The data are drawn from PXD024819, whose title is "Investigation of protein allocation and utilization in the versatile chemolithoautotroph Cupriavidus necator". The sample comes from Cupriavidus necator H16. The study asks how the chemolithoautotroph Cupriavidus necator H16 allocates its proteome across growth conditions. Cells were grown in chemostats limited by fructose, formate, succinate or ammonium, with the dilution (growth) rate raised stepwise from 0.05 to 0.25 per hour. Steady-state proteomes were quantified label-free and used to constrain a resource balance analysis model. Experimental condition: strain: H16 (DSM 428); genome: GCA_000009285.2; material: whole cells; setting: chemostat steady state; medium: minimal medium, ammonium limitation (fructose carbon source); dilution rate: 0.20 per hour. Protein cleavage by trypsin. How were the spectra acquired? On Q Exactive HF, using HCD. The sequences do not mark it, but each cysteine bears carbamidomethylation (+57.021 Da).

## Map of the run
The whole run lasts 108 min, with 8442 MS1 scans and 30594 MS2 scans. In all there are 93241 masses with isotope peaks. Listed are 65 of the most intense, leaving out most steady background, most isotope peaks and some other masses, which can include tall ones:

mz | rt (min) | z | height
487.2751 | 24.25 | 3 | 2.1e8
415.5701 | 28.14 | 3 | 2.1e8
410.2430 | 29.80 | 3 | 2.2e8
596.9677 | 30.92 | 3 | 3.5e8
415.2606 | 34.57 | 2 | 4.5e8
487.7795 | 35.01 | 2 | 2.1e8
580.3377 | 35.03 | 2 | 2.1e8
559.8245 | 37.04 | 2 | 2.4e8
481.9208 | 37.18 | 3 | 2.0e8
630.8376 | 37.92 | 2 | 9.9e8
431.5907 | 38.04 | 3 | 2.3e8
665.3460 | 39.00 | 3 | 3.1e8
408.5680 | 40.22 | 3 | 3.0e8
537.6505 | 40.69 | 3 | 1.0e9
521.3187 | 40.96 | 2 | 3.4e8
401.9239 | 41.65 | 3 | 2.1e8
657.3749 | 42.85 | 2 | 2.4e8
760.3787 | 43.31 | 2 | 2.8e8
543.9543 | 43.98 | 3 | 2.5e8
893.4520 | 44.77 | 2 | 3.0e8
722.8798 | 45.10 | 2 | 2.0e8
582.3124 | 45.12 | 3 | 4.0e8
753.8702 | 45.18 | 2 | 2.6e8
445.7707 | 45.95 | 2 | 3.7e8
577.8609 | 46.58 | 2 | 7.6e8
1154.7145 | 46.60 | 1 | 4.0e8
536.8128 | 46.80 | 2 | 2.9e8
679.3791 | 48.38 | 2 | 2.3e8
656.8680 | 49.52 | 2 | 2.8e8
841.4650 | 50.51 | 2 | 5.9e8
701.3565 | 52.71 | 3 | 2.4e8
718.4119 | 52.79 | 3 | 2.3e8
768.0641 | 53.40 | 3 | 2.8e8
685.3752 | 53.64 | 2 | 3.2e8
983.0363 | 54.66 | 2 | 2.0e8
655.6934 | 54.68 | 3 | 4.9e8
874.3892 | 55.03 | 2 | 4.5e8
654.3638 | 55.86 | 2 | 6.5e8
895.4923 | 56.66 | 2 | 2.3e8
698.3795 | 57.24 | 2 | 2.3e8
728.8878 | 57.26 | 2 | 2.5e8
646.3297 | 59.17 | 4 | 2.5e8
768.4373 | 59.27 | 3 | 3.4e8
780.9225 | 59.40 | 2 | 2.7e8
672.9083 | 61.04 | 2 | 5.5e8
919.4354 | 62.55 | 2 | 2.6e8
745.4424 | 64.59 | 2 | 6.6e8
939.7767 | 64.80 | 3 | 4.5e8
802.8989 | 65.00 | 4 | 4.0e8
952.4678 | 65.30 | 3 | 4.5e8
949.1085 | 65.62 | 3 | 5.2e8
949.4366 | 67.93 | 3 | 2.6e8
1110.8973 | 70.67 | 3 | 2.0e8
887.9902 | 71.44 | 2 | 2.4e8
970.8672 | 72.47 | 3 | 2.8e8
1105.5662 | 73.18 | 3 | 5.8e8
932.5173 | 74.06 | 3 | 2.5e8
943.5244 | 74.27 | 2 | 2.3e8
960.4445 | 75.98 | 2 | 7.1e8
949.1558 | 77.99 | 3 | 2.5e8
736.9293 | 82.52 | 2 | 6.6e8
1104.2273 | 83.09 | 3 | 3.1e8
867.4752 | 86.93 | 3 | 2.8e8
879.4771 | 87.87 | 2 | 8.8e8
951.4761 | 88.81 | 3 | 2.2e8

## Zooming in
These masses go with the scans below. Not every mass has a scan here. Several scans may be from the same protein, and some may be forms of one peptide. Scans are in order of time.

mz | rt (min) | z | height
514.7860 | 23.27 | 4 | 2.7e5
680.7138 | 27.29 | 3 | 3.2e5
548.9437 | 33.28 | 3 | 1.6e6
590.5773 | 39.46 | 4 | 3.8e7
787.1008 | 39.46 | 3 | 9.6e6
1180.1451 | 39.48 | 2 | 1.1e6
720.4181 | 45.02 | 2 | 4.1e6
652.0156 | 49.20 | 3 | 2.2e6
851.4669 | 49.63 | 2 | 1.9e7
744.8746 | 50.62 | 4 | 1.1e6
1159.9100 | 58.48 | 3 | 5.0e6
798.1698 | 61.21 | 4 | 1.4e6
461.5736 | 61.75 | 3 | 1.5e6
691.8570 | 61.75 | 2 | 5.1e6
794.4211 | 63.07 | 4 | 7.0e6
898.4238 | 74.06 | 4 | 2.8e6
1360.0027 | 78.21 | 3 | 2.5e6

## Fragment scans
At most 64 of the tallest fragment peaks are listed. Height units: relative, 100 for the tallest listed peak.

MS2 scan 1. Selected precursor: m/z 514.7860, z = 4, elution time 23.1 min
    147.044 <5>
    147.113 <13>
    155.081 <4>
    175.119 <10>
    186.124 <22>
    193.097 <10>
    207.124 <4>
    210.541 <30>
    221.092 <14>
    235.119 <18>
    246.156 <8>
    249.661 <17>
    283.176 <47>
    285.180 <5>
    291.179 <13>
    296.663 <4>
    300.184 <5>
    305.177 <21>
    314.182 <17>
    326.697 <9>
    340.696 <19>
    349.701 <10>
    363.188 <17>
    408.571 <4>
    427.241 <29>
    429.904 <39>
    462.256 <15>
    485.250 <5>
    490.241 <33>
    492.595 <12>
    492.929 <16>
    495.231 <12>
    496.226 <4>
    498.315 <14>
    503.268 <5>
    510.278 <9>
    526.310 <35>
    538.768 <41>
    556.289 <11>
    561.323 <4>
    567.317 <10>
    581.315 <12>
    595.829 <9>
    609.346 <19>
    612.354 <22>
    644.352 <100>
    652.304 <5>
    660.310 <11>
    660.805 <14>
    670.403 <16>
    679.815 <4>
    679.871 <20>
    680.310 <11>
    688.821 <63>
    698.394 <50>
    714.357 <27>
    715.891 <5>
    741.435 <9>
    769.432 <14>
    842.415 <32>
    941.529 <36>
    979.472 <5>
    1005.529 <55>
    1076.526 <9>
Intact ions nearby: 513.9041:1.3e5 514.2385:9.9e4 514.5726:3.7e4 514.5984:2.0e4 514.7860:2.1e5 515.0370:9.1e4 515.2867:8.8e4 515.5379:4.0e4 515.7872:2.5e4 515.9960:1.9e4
Shortlist:
1. VRGNVTAAPGKPSM(ox)LVVSEK (firm)
Fragment annotation: y1 (147.113); int. PG (155.081); int. GK (186.124); int. PGK (283.176); b6-H2O^2 (305.177); b6^2 (314.182); b7-H2O^2 (340.696); b7^2 (349.701); y3 (363.188); b4 (427.241); y12^3 (429.904); y4 (462.256); a5 (498.315); y9^2 (503.268); b5 (526.310); y5 (561.323); y10^2 (567.317); y11^2 (595.829); b6-H2O (609.346); y12-CH4SO^2 (612.354); y12^2 (644.352); a7 (670.403); y13^2 (679.871); b7 (698.394); a8 (741.435); b8 (769.432); y9-CH4SO (941.529); y9 (1005.529)
Apparently also in the isolation window: YGENPHQSAAFYR (3+), giving y1 (175.119); b2 (221.092); y3 (485.250); y4 (556.289); y6 (714.357); y7 (842.415); y8 (979.472); y9 (1076.526)

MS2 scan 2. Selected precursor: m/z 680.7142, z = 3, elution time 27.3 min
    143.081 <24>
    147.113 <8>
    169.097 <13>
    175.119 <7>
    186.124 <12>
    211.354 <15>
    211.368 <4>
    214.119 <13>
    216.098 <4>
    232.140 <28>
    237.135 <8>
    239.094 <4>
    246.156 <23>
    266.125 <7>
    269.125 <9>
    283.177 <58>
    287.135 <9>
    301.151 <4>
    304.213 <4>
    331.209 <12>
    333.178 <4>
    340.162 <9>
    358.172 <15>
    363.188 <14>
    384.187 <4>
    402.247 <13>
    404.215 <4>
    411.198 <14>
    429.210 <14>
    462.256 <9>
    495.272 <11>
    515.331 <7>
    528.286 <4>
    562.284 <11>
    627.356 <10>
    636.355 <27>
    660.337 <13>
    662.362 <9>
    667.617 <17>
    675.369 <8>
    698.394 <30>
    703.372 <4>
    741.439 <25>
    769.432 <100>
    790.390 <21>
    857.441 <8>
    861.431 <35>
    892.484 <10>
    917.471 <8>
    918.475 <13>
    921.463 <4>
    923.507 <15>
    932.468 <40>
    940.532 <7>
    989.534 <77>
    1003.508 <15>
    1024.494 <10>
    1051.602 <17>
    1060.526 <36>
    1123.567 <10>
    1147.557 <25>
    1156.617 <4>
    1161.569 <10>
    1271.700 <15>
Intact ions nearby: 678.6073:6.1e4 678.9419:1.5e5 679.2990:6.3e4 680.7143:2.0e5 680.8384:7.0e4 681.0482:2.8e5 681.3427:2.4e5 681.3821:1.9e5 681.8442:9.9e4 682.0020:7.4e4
Compared with scan 1, this peptide measures about 15.99 Da lighter. Recurring here: that scan's b7, b8, y1, y3 and y4. Moved by the same mass, divided by the ion's charge: that scan's y9 to 989.534, y9^2 to 495.272, y12^2 to 636.355.
Shortlist:
1. VRGNVTAAPGKPSMLVVSEK (good)
Fragment annotation: y1 (147.113); int. PGK (283.177); y3 (363.188); y4 (462.256); y9^2 (495.272); int. PSMLV (528.286); b6 (627.356); y12^2 (636.355); b7 (698.394); a8 (741.439); b8 (769.432); y8 (892.484); b10 (923.507); y9 (989.534); b11 (1051.602); y12 (1271.700)
Apparently also in the isolation window: AAASGAAADLSAAADK (2+), giving b2 (143.081); b3 (214.119); b4 (301.151); y3 (333.178); b5 (358.172); y4 (404.215); b6 (429.210); y6 (562.284); y7 (675.369); y8 (790.390); y9 (861.431); y10 (932.468); y11 (1003.508); y12 (1060.526); y13 (1147.557)

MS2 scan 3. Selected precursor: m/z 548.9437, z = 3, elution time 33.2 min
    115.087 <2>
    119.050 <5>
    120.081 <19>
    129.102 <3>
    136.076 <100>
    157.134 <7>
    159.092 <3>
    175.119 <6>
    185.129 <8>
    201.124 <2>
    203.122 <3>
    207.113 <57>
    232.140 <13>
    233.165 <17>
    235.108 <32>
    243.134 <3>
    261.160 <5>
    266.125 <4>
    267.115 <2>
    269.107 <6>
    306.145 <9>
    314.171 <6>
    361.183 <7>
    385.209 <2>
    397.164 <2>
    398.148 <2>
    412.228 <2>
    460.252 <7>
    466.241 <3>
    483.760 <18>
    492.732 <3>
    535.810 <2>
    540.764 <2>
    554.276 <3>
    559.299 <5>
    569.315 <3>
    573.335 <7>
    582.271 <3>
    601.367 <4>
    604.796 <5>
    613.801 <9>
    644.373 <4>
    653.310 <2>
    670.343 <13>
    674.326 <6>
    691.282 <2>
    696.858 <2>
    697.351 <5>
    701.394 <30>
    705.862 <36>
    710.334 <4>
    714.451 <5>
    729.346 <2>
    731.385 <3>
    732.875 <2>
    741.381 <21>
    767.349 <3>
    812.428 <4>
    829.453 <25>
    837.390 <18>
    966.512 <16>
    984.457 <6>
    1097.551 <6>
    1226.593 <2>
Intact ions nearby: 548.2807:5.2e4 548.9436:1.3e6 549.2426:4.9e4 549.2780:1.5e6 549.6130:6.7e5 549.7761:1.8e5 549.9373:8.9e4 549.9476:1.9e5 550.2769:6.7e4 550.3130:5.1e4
Shortlist:
1. YAALEMHQGALVEGR (firm)
Fragment annotation: imm. Y (136.076); int. AL-CO (157.134); y1 (175.119); int. AL (185.129); a2 (207.113); y2 (232.140); b2 (235.108); int. LE (243.134); int. HQ (266.125); int. MH (269.107); b3 (306.145); int. ALE (314.171); y3 (361.183); int. AALE (385.209); int. MHQ (397.164); int. EMH (398.148); y4 (460.252); y9^2 (483.760); y10-NH3^2 (540.764); y5 (573.335); y11-H2O^2 (604.796); y11^2 (613.801); y6 (644.373); y12^2 (670.343); y13-H2O^2 (696.858); y13-NH3^2 (697.351); y7 (701.394); y13^2 (705.862); y14^2 (741.381); y8-NH3 (812.428); y8 (829.453); y9 (966.512); y10 (1097.551); y11 (1226.593)

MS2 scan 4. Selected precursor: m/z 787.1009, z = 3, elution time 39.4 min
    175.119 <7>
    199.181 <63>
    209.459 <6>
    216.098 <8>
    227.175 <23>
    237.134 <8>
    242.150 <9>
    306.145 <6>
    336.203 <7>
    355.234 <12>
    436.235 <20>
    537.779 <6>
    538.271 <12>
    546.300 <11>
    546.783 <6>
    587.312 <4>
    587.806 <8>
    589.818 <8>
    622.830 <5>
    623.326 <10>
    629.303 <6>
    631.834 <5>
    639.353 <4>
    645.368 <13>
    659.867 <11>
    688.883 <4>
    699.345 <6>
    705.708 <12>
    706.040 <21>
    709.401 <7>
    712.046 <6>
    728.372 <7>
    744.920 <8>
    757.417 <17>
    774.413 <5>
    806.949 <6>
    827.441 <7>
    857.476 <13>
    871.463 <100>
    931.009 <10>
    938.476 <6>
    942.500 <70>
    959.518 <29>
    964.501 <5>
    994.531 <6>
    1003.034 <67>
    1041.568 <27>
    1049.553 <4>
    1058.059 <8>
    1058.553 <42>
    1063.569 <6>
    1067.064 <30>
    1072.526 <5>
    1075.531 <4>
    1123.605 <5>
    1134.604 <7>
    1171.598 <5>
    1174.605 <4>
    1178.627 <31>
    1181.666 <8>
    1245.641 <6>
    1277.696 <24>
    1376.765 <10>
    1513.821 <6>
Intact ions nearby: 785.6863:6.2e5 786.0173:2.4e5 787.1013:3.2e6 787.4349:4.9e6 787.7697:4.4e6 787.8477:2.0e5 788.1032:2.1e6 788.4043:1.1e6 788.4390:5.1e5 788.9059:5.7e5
Shortlist:
1. LLQSGFTVHVVHVAPEVSGQVR (firm)
Fragment annotation: y1 (175.119); a2 (199.181); int. QS (216.098); b2 (227.175); int. VH (237.134); int. LQ (242.150); int. GFT (306.145); int. VHV (336.203); b3 (355.234); y8^2 (436.235); y5 (546.300); y11^2 (589.818); y12^2 (639.353); y6 (645.368); b12^2 (659.867); y13^2 (688.883); b13^2 (709.401); b14^2 (744.920); y14^2 (757.417); y7 (774.413); y15^2 (806.949); y16^2 (857.476); y8 (871.463); y17^2 (931.009); y9 (942.500); y18^2 (959.518); y19^2 (1003.034); y10 (1041.568); y20-H2O^2 (1058.059); y20-NH3^2 (1058.553); y20^2 (1067.064); y21^2 (1123.605); y11 (1178.627); b11 (1181.666); y12 (1277.696); y13 (1376.765); y14 (1513.821)

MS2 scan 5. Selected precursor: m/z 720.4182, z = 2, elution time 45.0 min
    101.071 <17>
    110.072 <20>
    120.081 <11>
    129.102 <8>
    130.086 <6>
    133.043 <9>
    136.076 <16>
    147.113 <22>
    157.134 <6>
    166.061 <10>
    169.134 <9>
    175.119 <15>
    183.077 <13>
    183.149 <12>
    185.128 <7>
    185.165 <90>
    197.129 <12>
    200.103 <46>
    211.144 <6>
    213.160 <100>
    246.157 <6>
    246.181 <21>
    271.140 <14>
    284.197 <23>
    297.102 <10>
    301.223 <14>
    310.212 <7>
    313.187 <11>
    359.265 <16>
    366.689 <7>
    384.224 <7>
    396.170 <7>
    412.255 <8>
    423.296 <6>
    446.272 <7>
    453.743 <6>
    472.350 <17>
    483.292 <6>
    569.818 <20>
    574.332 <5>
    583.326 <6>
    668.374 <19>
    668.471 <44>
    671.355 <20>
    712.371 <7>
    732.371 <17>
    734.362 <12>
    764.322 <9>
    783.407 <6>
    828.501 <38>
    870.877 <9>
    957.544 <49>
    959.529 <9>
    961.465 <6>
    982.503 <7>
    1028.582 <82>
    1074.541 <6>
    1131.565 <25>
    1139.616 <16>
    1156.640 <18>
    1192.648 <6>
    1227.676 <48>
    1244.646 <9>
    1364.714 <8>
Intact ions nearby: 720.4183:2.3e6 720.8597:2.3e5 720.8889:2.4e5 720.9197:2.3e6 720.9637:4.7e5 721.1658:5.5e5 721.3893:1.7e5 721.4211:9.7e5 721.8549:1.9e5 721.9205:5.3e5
Shortlist:
1. VLAQAECPVLLVK (firm)
Fragment annotation: imm. Q (101.071); y1-H2O (129.102); y1-NH3 (130.086); imm. C(cam) (133.043); y1 (147.113); int. LA-CO (157.134); int. PV-CO (169.134); int. LA (185.128); a2 (185.165); int. PV (197.129); int. AQ (200.103); b2 (213.160); y2 (246.181); int. AQA (271.140); b3 (284.197); int. PVL (310.212); int. LAQ (313.187); y3 (359.265); int. LAQA (384.224); b4 (412.255); int. PVLL (423.296); y4 (472.350); b5 (483.292); y10-H2O^2 (569.818); y6 (668.471); y7 (828.501); y8 (957.544); y9 (1028.582); y10-NH3 (1139.616); y10 (1156.640); y11 (1227.676)

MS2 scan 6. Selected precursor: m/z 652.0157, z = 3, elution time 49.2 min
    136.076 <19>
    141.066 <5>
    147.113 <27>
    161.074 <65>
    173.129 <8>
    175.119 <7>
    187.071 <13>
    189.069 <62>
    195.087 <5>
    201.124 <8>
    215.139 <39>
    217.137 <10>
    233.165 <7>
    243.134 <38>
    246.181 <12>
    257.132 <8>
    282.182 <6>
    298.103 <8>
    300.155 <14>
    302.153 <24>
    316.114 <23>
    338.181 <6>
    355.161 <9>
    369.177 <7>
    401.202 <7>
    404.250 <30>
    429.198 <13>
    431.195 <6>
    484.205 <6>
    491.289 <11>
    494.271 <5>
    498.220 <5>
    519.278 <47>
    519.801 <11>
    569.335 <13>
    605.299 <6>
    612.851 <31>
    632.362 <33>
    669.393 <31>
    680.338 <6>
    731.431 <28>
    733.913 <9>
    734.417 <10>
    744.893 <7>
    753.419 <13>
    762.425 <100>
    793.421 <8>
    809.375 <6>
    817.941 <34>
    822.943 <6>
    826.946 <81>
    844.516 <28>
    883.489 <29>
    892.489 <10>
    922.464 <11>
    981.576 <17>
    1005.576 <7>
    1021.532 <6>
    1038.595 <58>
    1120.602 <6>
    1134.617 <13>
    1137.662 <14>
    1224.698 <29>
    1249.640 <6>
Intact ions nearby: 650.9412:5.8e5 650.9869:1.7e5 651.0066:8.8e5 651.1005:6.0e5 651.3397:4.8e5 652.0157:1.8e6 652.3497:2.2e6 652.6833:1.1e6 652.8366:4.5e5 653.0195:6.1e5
Shortlist:
1. GMIEGEISVGHLVLN(deam)GTVK (firm)
Fragment annotation: y1 (147.113); a2 (161.074); int. IS-CO (173.129); int. EG (187.071); b2 (189.069); int. GH (195.087); int. IS (201.124); int. IE-CO (215.139); int. IE (243.134); y2 (246.181); int. EGE-H2O (298.103); int. IEG (300.155); b3 (302.153); int. EGE (316.114); y4 (404.250); int. IEGE (429.198); b4 (431.195); y9^2 (491.289); y5 (519.278); y10^2 (519.801); y11^2 (569.335); y12^2 (612.851); y6 (632.362); y13^2 (669.393); y7 (731.431); y14^2 (733.913); y14^2 isotope (734.417); y15-H2O^2 (753.419); y15^2 (762.425); y16-H2O^2 (817.941); y16^2 (826.946); y8 (844.516); y17^2 (883.489); y9 (981.576); y10 (1038.595); y11 (1137.662); y12 (1224.698)

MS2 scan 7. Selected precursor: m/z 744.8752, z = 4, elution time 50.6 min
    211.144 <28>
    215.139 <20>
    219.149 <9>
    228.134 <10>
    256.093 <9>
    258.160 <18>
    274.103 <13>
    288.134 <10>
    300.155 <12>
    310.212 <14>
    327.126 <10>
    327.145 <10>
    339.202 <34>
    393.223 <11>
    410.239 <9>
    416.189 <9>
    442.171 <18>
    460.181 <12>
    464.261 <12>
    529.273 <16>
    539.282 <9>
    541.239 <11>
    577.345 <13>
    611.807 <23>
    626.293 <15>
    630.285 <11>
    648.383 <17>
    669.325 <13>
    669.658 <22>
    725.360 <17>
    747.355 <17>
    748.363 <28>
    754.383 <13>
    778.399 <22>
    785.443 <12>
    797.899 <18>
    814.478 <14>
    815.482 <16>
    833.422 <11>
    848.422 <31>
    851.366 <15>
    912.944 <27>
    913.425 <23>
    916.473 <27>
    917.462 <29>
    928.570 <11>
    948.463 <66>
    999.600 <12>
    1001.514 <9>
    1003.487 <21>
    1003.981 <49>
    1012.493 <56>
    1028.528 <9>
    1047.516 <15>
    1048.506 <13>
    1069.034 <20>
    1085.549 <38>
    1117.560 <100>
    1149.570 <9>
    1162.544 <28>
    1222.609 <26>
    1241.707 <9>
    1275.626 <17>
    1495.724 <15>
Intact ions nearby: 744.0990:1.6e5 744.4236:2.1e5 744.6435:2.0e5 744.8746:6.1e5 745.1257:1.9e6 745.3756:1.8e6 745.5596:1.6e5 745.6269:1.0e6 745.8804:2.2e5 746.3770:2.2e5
Shortlist:
1. AIDGTWVPIQAETVCLHGDGAHALAFAR (firm)
Fragment annotation: int. PI (211.144); int. DGT-H2O (256.093); int. DGT (274.103); int. TW (288.134); b3 (300.155); int. VPI (310.212); int. PIQ (339.202); y3 (393.223); int. PIQA (410.239); int. DGTW (460.181); y4 (464.261); int. PIQAE (539.282); y5 (577.345); y12^2 (611.807); b6-H2O (626.293); y6 (648.383); b7-H2O (725.360); y14^2 (748.363); y22^3 (778.399); y7 (785.443); y15^2 (797.899); y16^2 (848.422); y17^2 (912.944); y18^2 (948.463); y19-H2O^2 (1003.487); y19-NH3^2 (1003.981); y19^2 (1012.493); y10 (1028.528); y20^2 (1069.034); y11 (1085.549); y21^2 (1117.560); y12 (1222.609); y14 (1495.724)

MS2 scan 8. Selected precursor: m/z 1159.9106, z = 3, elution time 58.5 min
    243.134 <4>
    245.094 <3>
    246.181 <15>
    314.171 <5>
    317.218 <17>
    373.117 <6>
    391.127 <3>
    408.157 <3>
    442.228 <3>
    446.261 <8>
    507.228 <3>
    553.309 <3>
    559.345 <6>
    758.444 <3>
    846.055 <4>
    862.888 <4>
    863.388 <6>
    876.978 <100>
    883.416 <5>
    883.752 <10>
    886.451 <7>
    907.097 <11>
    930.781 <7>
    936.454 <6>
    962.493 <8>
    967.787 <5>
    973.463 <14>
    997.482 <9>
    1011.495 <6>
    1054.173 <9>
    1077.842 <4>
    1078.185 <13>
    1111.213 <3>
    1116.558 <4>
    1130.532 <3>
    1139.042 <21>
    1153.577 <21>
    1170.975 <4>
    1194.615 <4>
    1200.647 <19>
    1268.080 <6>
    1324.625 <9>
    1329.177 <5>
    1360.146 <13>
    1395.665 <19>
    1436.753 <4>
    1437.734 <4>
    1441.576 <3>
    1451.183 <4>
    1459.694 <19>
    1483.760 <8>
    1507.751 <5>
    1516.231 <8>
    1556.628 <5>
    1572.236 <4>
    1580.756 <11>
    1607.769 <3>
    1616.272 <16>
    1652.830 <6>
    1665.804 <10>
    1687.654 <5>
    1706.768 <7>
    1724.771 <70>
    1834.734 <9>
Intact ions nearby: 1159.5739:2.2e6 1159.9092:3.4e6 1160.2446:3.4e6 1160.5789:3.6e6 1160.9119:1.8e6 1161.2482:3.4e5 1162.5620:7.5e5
Shortlist: no confident match

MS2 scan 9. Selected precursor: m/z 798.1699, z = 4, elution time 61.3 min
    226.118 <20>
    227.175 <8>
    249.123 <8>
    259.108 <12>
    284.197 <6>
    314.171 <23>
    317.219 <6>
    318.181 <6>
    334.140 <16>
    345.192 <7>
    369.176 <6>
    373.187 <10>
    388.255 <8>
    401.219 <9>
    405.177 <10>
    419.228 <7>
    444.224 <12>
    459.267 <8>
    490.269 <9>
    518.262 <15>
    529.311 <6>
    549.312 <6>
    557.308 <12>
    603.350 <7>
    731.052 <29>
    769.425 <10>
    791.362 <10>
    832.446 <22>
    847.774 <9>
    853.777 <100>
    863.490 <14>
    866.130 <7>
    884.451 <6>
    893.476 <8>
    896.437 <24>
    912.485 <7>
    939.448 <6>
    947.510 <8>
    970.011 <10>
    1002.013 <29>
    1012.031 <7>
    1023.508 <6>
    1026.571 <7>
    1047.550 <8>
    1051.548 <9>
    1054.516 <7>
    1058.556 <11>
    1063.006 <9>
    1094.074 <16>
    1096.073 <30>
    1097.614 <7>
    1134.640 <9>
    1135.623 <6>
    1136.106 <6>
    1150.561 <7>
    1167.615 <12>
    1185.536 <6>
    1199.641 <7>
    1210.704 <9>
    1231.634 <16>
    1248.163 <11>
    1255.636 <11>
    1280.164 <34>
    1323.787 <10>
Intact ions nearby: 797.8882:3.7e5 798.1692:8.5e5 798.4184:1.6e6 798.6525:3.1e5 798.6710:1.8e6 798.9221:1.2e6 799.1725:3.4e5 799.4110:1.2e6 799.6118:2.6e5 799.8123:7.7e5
Shortlist:
1. LAEFGIPGAFALPRPM(ox)LHSGNLDFSFAGLK (good)
Fragment annotation: int. PGA (226.118); b3 (314.171); y3 (317.219); int. FGI (318.181); int. EFG (334.140); int. PGAF (373.187); y4 (388.255); int. AEFG (405.177); int. PGAFA (444.224); y9-H2O^2 (490.269); b5 (518.262); int. PGAFAL (557.308); y7 (769.425); y24^3 (853.777); y8 (884.451); y18-CH4SO^2 (970.011); y18^2 (1002.013); y19^2 (1058.556); y20^2 (1094.074); y21^2 (1167.615); y23-CH4SO^2 (1199.641); y23^2 (1231.634); y24-CH4SO^2 (1248.163); y12 (1255.636); y24^2 (1280.164)

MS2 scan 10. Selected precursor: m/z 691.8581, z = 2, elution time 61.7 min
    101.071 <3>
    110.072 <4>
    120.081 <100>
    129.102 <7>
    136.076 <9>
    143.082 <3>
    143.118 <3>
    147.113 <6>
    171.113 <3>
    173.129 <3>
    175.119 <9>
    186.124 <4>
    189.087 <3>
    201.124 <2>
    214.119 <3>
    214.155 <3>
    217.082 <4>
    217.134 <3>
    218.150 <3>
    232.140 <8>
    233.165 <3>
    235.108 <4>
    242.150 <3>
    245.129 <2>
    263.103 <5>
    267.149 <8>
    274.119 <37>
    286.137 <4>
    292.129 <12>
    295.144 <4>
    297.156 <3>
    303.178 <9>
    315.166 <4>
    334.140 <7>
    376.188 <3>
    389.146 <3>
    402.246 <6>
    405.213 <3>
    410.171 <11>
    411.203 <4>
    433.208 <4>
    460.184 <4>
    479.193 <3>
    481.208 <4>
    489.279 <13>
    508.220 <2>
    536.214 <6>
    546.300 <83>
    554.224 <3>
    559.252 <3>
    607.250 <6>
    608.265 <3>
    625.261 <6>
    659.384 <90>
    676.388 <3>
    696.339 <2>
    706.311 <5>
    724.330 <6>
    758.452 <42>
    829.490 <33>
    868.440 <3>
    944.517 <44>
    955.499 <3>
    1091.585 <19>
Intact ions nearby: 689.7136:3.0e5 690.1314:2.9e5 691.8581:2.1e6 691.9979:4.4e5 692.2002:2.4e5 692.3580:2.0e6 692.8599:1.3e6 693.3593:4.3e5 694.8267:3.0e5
Shortlist:
1. GSFFDAVIGSVAGR (firm)
Fragment annotation: imm. F (120.081); int. AV-CO (143.118); int. AV (171.113); y1 (175.119); y2 (232.140); int. SF (235.108); int. FD (263.103); int. FF-CO (267.149); b3-H2O (274.119); b3 (292.129); int. FF (295.144); y3 (303.178); int. GSVA (315.166); int. FDA (334.140); y4 (402.246); int. FFD (410.171); int. FDAV (433.208); int. FFDA (481.208); y5 (489.279); b5-H2O (536.214); y6 (546.300); b5 (554.224); b6-H2O (607.250); b6 (625.261); y7 (659.384); a7 (696.339); b7 (724.330); y8 (758.452); y9 (829.490); y10 (944.517); y11 (1091.585)

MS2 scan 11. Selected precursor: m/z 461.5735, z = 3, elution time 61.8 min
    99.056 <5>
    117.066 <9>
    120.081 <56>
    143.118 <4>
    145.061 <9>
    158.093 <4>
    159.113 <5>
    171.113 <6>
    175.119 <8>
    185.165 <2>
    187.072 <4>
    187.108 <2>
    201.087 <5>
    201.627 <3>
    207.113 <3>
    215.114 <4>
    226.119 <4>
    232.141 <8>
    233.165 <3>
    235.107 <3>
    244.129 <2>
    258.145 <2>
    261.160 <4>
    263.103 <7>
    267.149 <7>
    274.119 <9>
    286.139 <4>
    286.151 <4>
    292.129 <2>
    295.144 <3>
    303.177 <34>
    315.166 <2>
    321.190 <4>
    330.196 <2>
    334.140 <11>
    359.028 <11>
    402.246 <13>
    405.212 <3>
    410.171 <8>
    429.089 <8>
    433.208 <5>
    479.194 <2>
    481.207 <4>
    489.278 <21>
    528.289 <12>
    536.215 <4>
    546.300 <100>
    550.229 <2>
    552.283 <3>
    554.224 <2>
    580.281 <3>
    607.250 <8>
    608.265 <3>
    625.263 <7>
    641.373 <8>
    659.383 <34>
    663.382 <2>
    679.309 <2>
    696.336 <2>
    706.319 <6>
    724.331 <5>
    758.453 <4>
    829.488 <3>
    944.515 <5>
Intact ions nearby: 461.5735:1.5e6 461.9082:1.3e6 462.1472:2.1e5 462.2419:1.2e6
The same neutral mass as scan 10, at another charge and at about the same time. The peaks in common include scan 10's y3, y4, y5, y6, y7, y8, y9 and y10.
Shortlist:
1. GSFFDAVIGSVAGR (firm)
Fragment annotation: a2 (117.066); imm. F (120.081); int. AV-CO (143.118); b2 (145.061); y1-NH3 (158.093); int. SV-CO (159.113); int. AV (171.113); y1 (175.119); int. DA (187.072); int. SV (187.108); y4^2 (201.627); int. SF-CO (207.113); y2-NH3 (215.114); int. GSV-H2O (226.119); y2 (232.141); int. SF (235.107); int. GSV (244.129); int. IGS (258.145); int. FD (263.103); int. FF-CO (267.149); b3-H2O (274.119); int. DAV (286.139); y3-NH3 (286.151); b3 (292.129); int. FF (295.144); y3 (303.177); int. GSVA (315.166); y7-H2O^2 (321.190); y7^2 (330.196); int. FDA (334.140); y4 (402.246); int. FFD (410.171); int. FDAV (433.208); int. FFDA (481.207); y5 (489.278); y6-H2O (528.289); b5-H2O (536.215); y6 (546.300); b5 (554.224); b6-H2O (607.250); b6 (625.263); y7-H2O (641.373); y7 (659.383); a7 (696.336); b7-H2O (706.319); b7 (724.331); y8 (758.453); y9 (829.488); y10 (944.515)

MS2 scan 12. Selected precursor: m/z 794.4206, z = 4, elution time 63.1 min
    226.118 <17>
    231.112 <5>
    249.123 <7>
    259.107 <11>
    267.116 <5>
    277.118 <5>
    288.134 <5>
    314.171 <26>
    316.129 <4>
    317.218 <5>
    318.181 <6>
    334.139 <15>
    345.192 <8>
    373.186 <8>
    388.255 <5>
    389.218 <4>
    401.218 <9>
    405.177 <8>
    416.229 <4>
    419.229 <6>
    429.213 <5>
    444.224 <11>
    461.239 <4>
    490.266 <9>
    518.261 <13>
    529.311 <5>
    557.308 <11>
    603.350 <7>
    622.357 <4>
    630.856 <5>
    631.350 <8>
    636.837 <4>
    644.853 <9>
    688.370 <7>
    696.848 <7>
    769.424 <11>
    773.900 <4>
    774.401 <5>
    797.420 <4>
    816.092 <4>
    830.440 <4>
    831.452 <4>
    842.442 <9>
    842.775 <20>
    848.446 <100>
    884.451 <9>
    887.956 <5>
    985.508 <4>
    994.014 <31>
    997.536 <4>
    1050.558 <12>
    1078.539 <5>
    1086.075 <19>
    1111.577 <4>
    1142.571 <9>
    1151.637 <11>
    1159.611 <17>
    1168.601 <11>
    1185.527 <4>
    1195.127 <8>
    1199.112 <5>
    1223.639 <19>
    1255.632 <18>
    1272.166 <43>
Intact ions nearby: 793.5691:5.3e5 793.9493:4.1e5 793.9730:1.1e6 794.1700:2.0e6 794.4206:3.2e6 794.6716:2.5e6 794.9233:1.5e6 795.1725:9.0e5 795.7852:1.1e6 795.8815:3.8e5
Shortlist:
1. LAEFGIPGAFALPRPMLHSGNLDFSFAGLK isolated at M+1 (firm)
Fragment annotation: int. PGA (226.118); int. EF-CO (249.123); int. EF-H2O (259.107); int. EF (277.118); b3 (314.171); int. EFG-H2O (316.129); y3 (317.218); int. FGI (318.181); int. EFG (334.139); int. PGAF (373.186); y4 (388.255); int. FAGL (389.218); int. AEFG (405.177); int. PGAFA (444.224); b4 (461.239); y9-H2O^2 (490.266); b5 (518.261); int. PGAFAL (557.308); a6 (603.350); y6 (622.357); b6 (631.350); b20^3 (688.370); y13^2 (696.848); y7 (769.424); y23^3 (816.092); y24^3 (848.446); y8 (884.451); b10-H2O (985.508); y18^2 (994.014); y9 (997.536); y19^2 (1050.558); y20^2 (1086.075); y10 (1111.577); y21^2 (1159.611); y11 (1168.601); y22^2 (1195.127); y23^2 (1223.639); y12 (1255.632); y24^2 (1272.166)

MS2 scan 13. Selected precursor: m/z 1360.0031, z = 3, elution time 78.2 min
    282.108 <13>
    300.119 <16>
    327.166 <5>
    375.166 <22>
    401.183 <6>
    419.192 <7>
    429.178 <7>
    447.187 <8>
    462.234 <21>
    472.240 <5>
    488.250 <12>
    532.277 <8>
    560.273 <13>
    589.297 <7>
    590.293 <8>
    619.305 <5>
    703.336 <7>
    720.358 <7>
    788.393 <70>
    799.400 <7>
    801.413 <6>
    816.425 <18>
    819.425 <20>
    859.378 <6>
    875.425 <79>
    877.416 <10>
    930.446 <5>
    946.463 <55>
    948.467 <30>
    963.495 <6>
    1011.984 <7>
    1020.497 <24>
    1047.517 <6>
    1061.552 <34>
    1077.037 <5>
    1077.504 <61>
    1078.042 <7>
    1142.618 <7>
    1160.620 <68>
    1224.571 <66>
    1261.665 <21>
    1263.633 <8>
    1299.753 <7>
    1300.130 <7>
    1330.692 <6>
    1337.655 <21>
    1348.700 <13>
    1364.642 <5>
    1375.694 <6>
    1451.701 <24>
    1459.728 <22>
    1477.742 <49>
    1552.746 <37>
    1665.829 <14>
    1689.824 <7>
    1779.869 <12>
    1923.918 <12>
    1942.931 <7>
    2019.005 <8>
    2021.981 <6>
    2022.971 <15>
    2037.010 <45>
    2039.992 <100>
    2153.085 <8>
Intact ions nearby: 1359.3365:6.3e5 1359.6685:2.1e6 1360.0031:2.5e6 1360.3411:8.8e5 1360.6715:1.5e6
Shortlist:
1. KIDDFTVELVTSEPDSFLPYNLTNLFMASPTQWEK isolated at M+2 (firm)
Fragment annotation: int. PDS-H2O (282.108); int. PDS (300.119); int. PTQ (327.166); int. PYN (375.166); int. PDSF (447.187); y3 (462.234); b4 (472.240); int. LPYN (488.250); int. PDSFL (560.273); int. PYNLT (589.297); y4 (590.293); b5 (619.305); b6-NH3 (703.336); b6 (720.358); y6 (788.393); b7-H2O (801.413); b7 (819.425); y7 (875.425); y8 (946.463); b8 (948.467); y17-NH3^2 (1011.984); y17^2 (1020.497); b9 (1061.552); y18^2 (1077.037); y9 (1077.504); b10-H2O (1142.618); b10 (1160.620); y10 (1224.571); b11 (1261.665); y22^2 (1300.130); b12-H2O (1330.692); y11 (1337.655); b12 (1348.700); y23^2 (1364.642); y12 (1451.701); b13-H2O (1459.728); b13 (1477.742); y13 (1552.746); y14 (1665.829); b15 (1689.824); y15 (1779.869); b17 (1923.918); y16 (1942.931); b18-H2O (2019.005); y17-H2O (2021.981); y17-NH3 (2022.971); b18 (2037.010); y17 (2039.992); y18 (2153.085)

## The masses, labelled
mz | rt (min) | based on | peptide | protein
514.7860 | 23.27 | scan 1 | VRGNVTAAPGKPSM(ox)LVVSEK | Integral membrane protein involved in cell shape determination (Q0KED7)
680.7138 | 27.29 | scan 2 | VRGNVTAAPGKPSMLVVSEK | Integral membrane protein involved in cell shape determination (Q0KED7)
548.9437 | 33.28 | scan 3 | YAALEMHQGALVEGR | Integral membrane protein involved in cell shape determination (Q0KED7)
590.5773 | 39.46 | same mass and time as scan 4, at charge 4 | LLQSGFTVHVVHVAPEVSGQVR | Universal stress protein, UspA family (Q0KE88)
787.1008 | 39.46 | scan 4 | LLQSGFTVHVVHVAPEVSGQVR | Universal stress protein, UspA family (Q0KE88)
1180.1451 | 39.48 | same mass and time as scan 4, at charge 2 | LLQSGFTVHVVHVAPEVSGQVR | Universal stress protein, UspA family (Q0KE88)
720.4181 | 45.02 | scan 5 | VLAQAECPVLLVK | Universal stress protein, UspA family (Q0KE88)
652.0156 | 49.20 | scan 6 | GMIEGEISVGHLVLN(deam)GTVK | Integral membrane protein involved in cell shape determination (Q0KED7)
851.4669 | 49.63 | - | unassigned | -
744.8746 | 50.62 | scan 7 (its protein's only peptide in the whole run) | AIDGTWVPIQAETVCLHGDGAHALAFAR | pxpA (rests on one peptide)
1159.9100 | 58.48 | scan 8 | unassigned | -
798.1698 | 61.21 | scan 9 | LAEFGIPGAFALPRPM(ox)LHSGNLDFSFAGLK | tsaD
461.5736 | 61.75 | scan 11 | GSFFDAVIGSVAGR | Universal stress protein, UspA family (Q0KE88)
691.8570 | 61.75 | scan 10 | GSFFDAVIGSVAGR | Universal stress protein, UspA family (Q0KE88)
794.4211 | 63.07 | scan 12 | LAEFGIPGAFALPRPMLHSGNLDFSFAGLK isolated at M+1 | tsaD
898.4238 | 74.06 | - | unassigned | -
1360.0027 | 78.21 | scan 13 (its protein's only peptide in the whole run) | KIDDFTVELVTSEPDSFLPYNLTNLFMASPTQWEK isolated at M+2 | ABC-type transporter, periplasmic component: PepT family (Q0KBL2) (rests on one peptide)

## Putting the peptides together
- Scans 1, 2, 3 and 6: 3 peptides of Integral membrane protein involved in cell shape determination (H16_A0484, Q0KED7). These scans cover residues 37-75 and 98-112 of its 162 residues.
- Scans 4, 5, 10 and 11: 3 peptides of Universal stress protein, UspA family (H16_A0533, Q0KE88). These scans cover residues 41-62 and 129-155 of its 161 residues.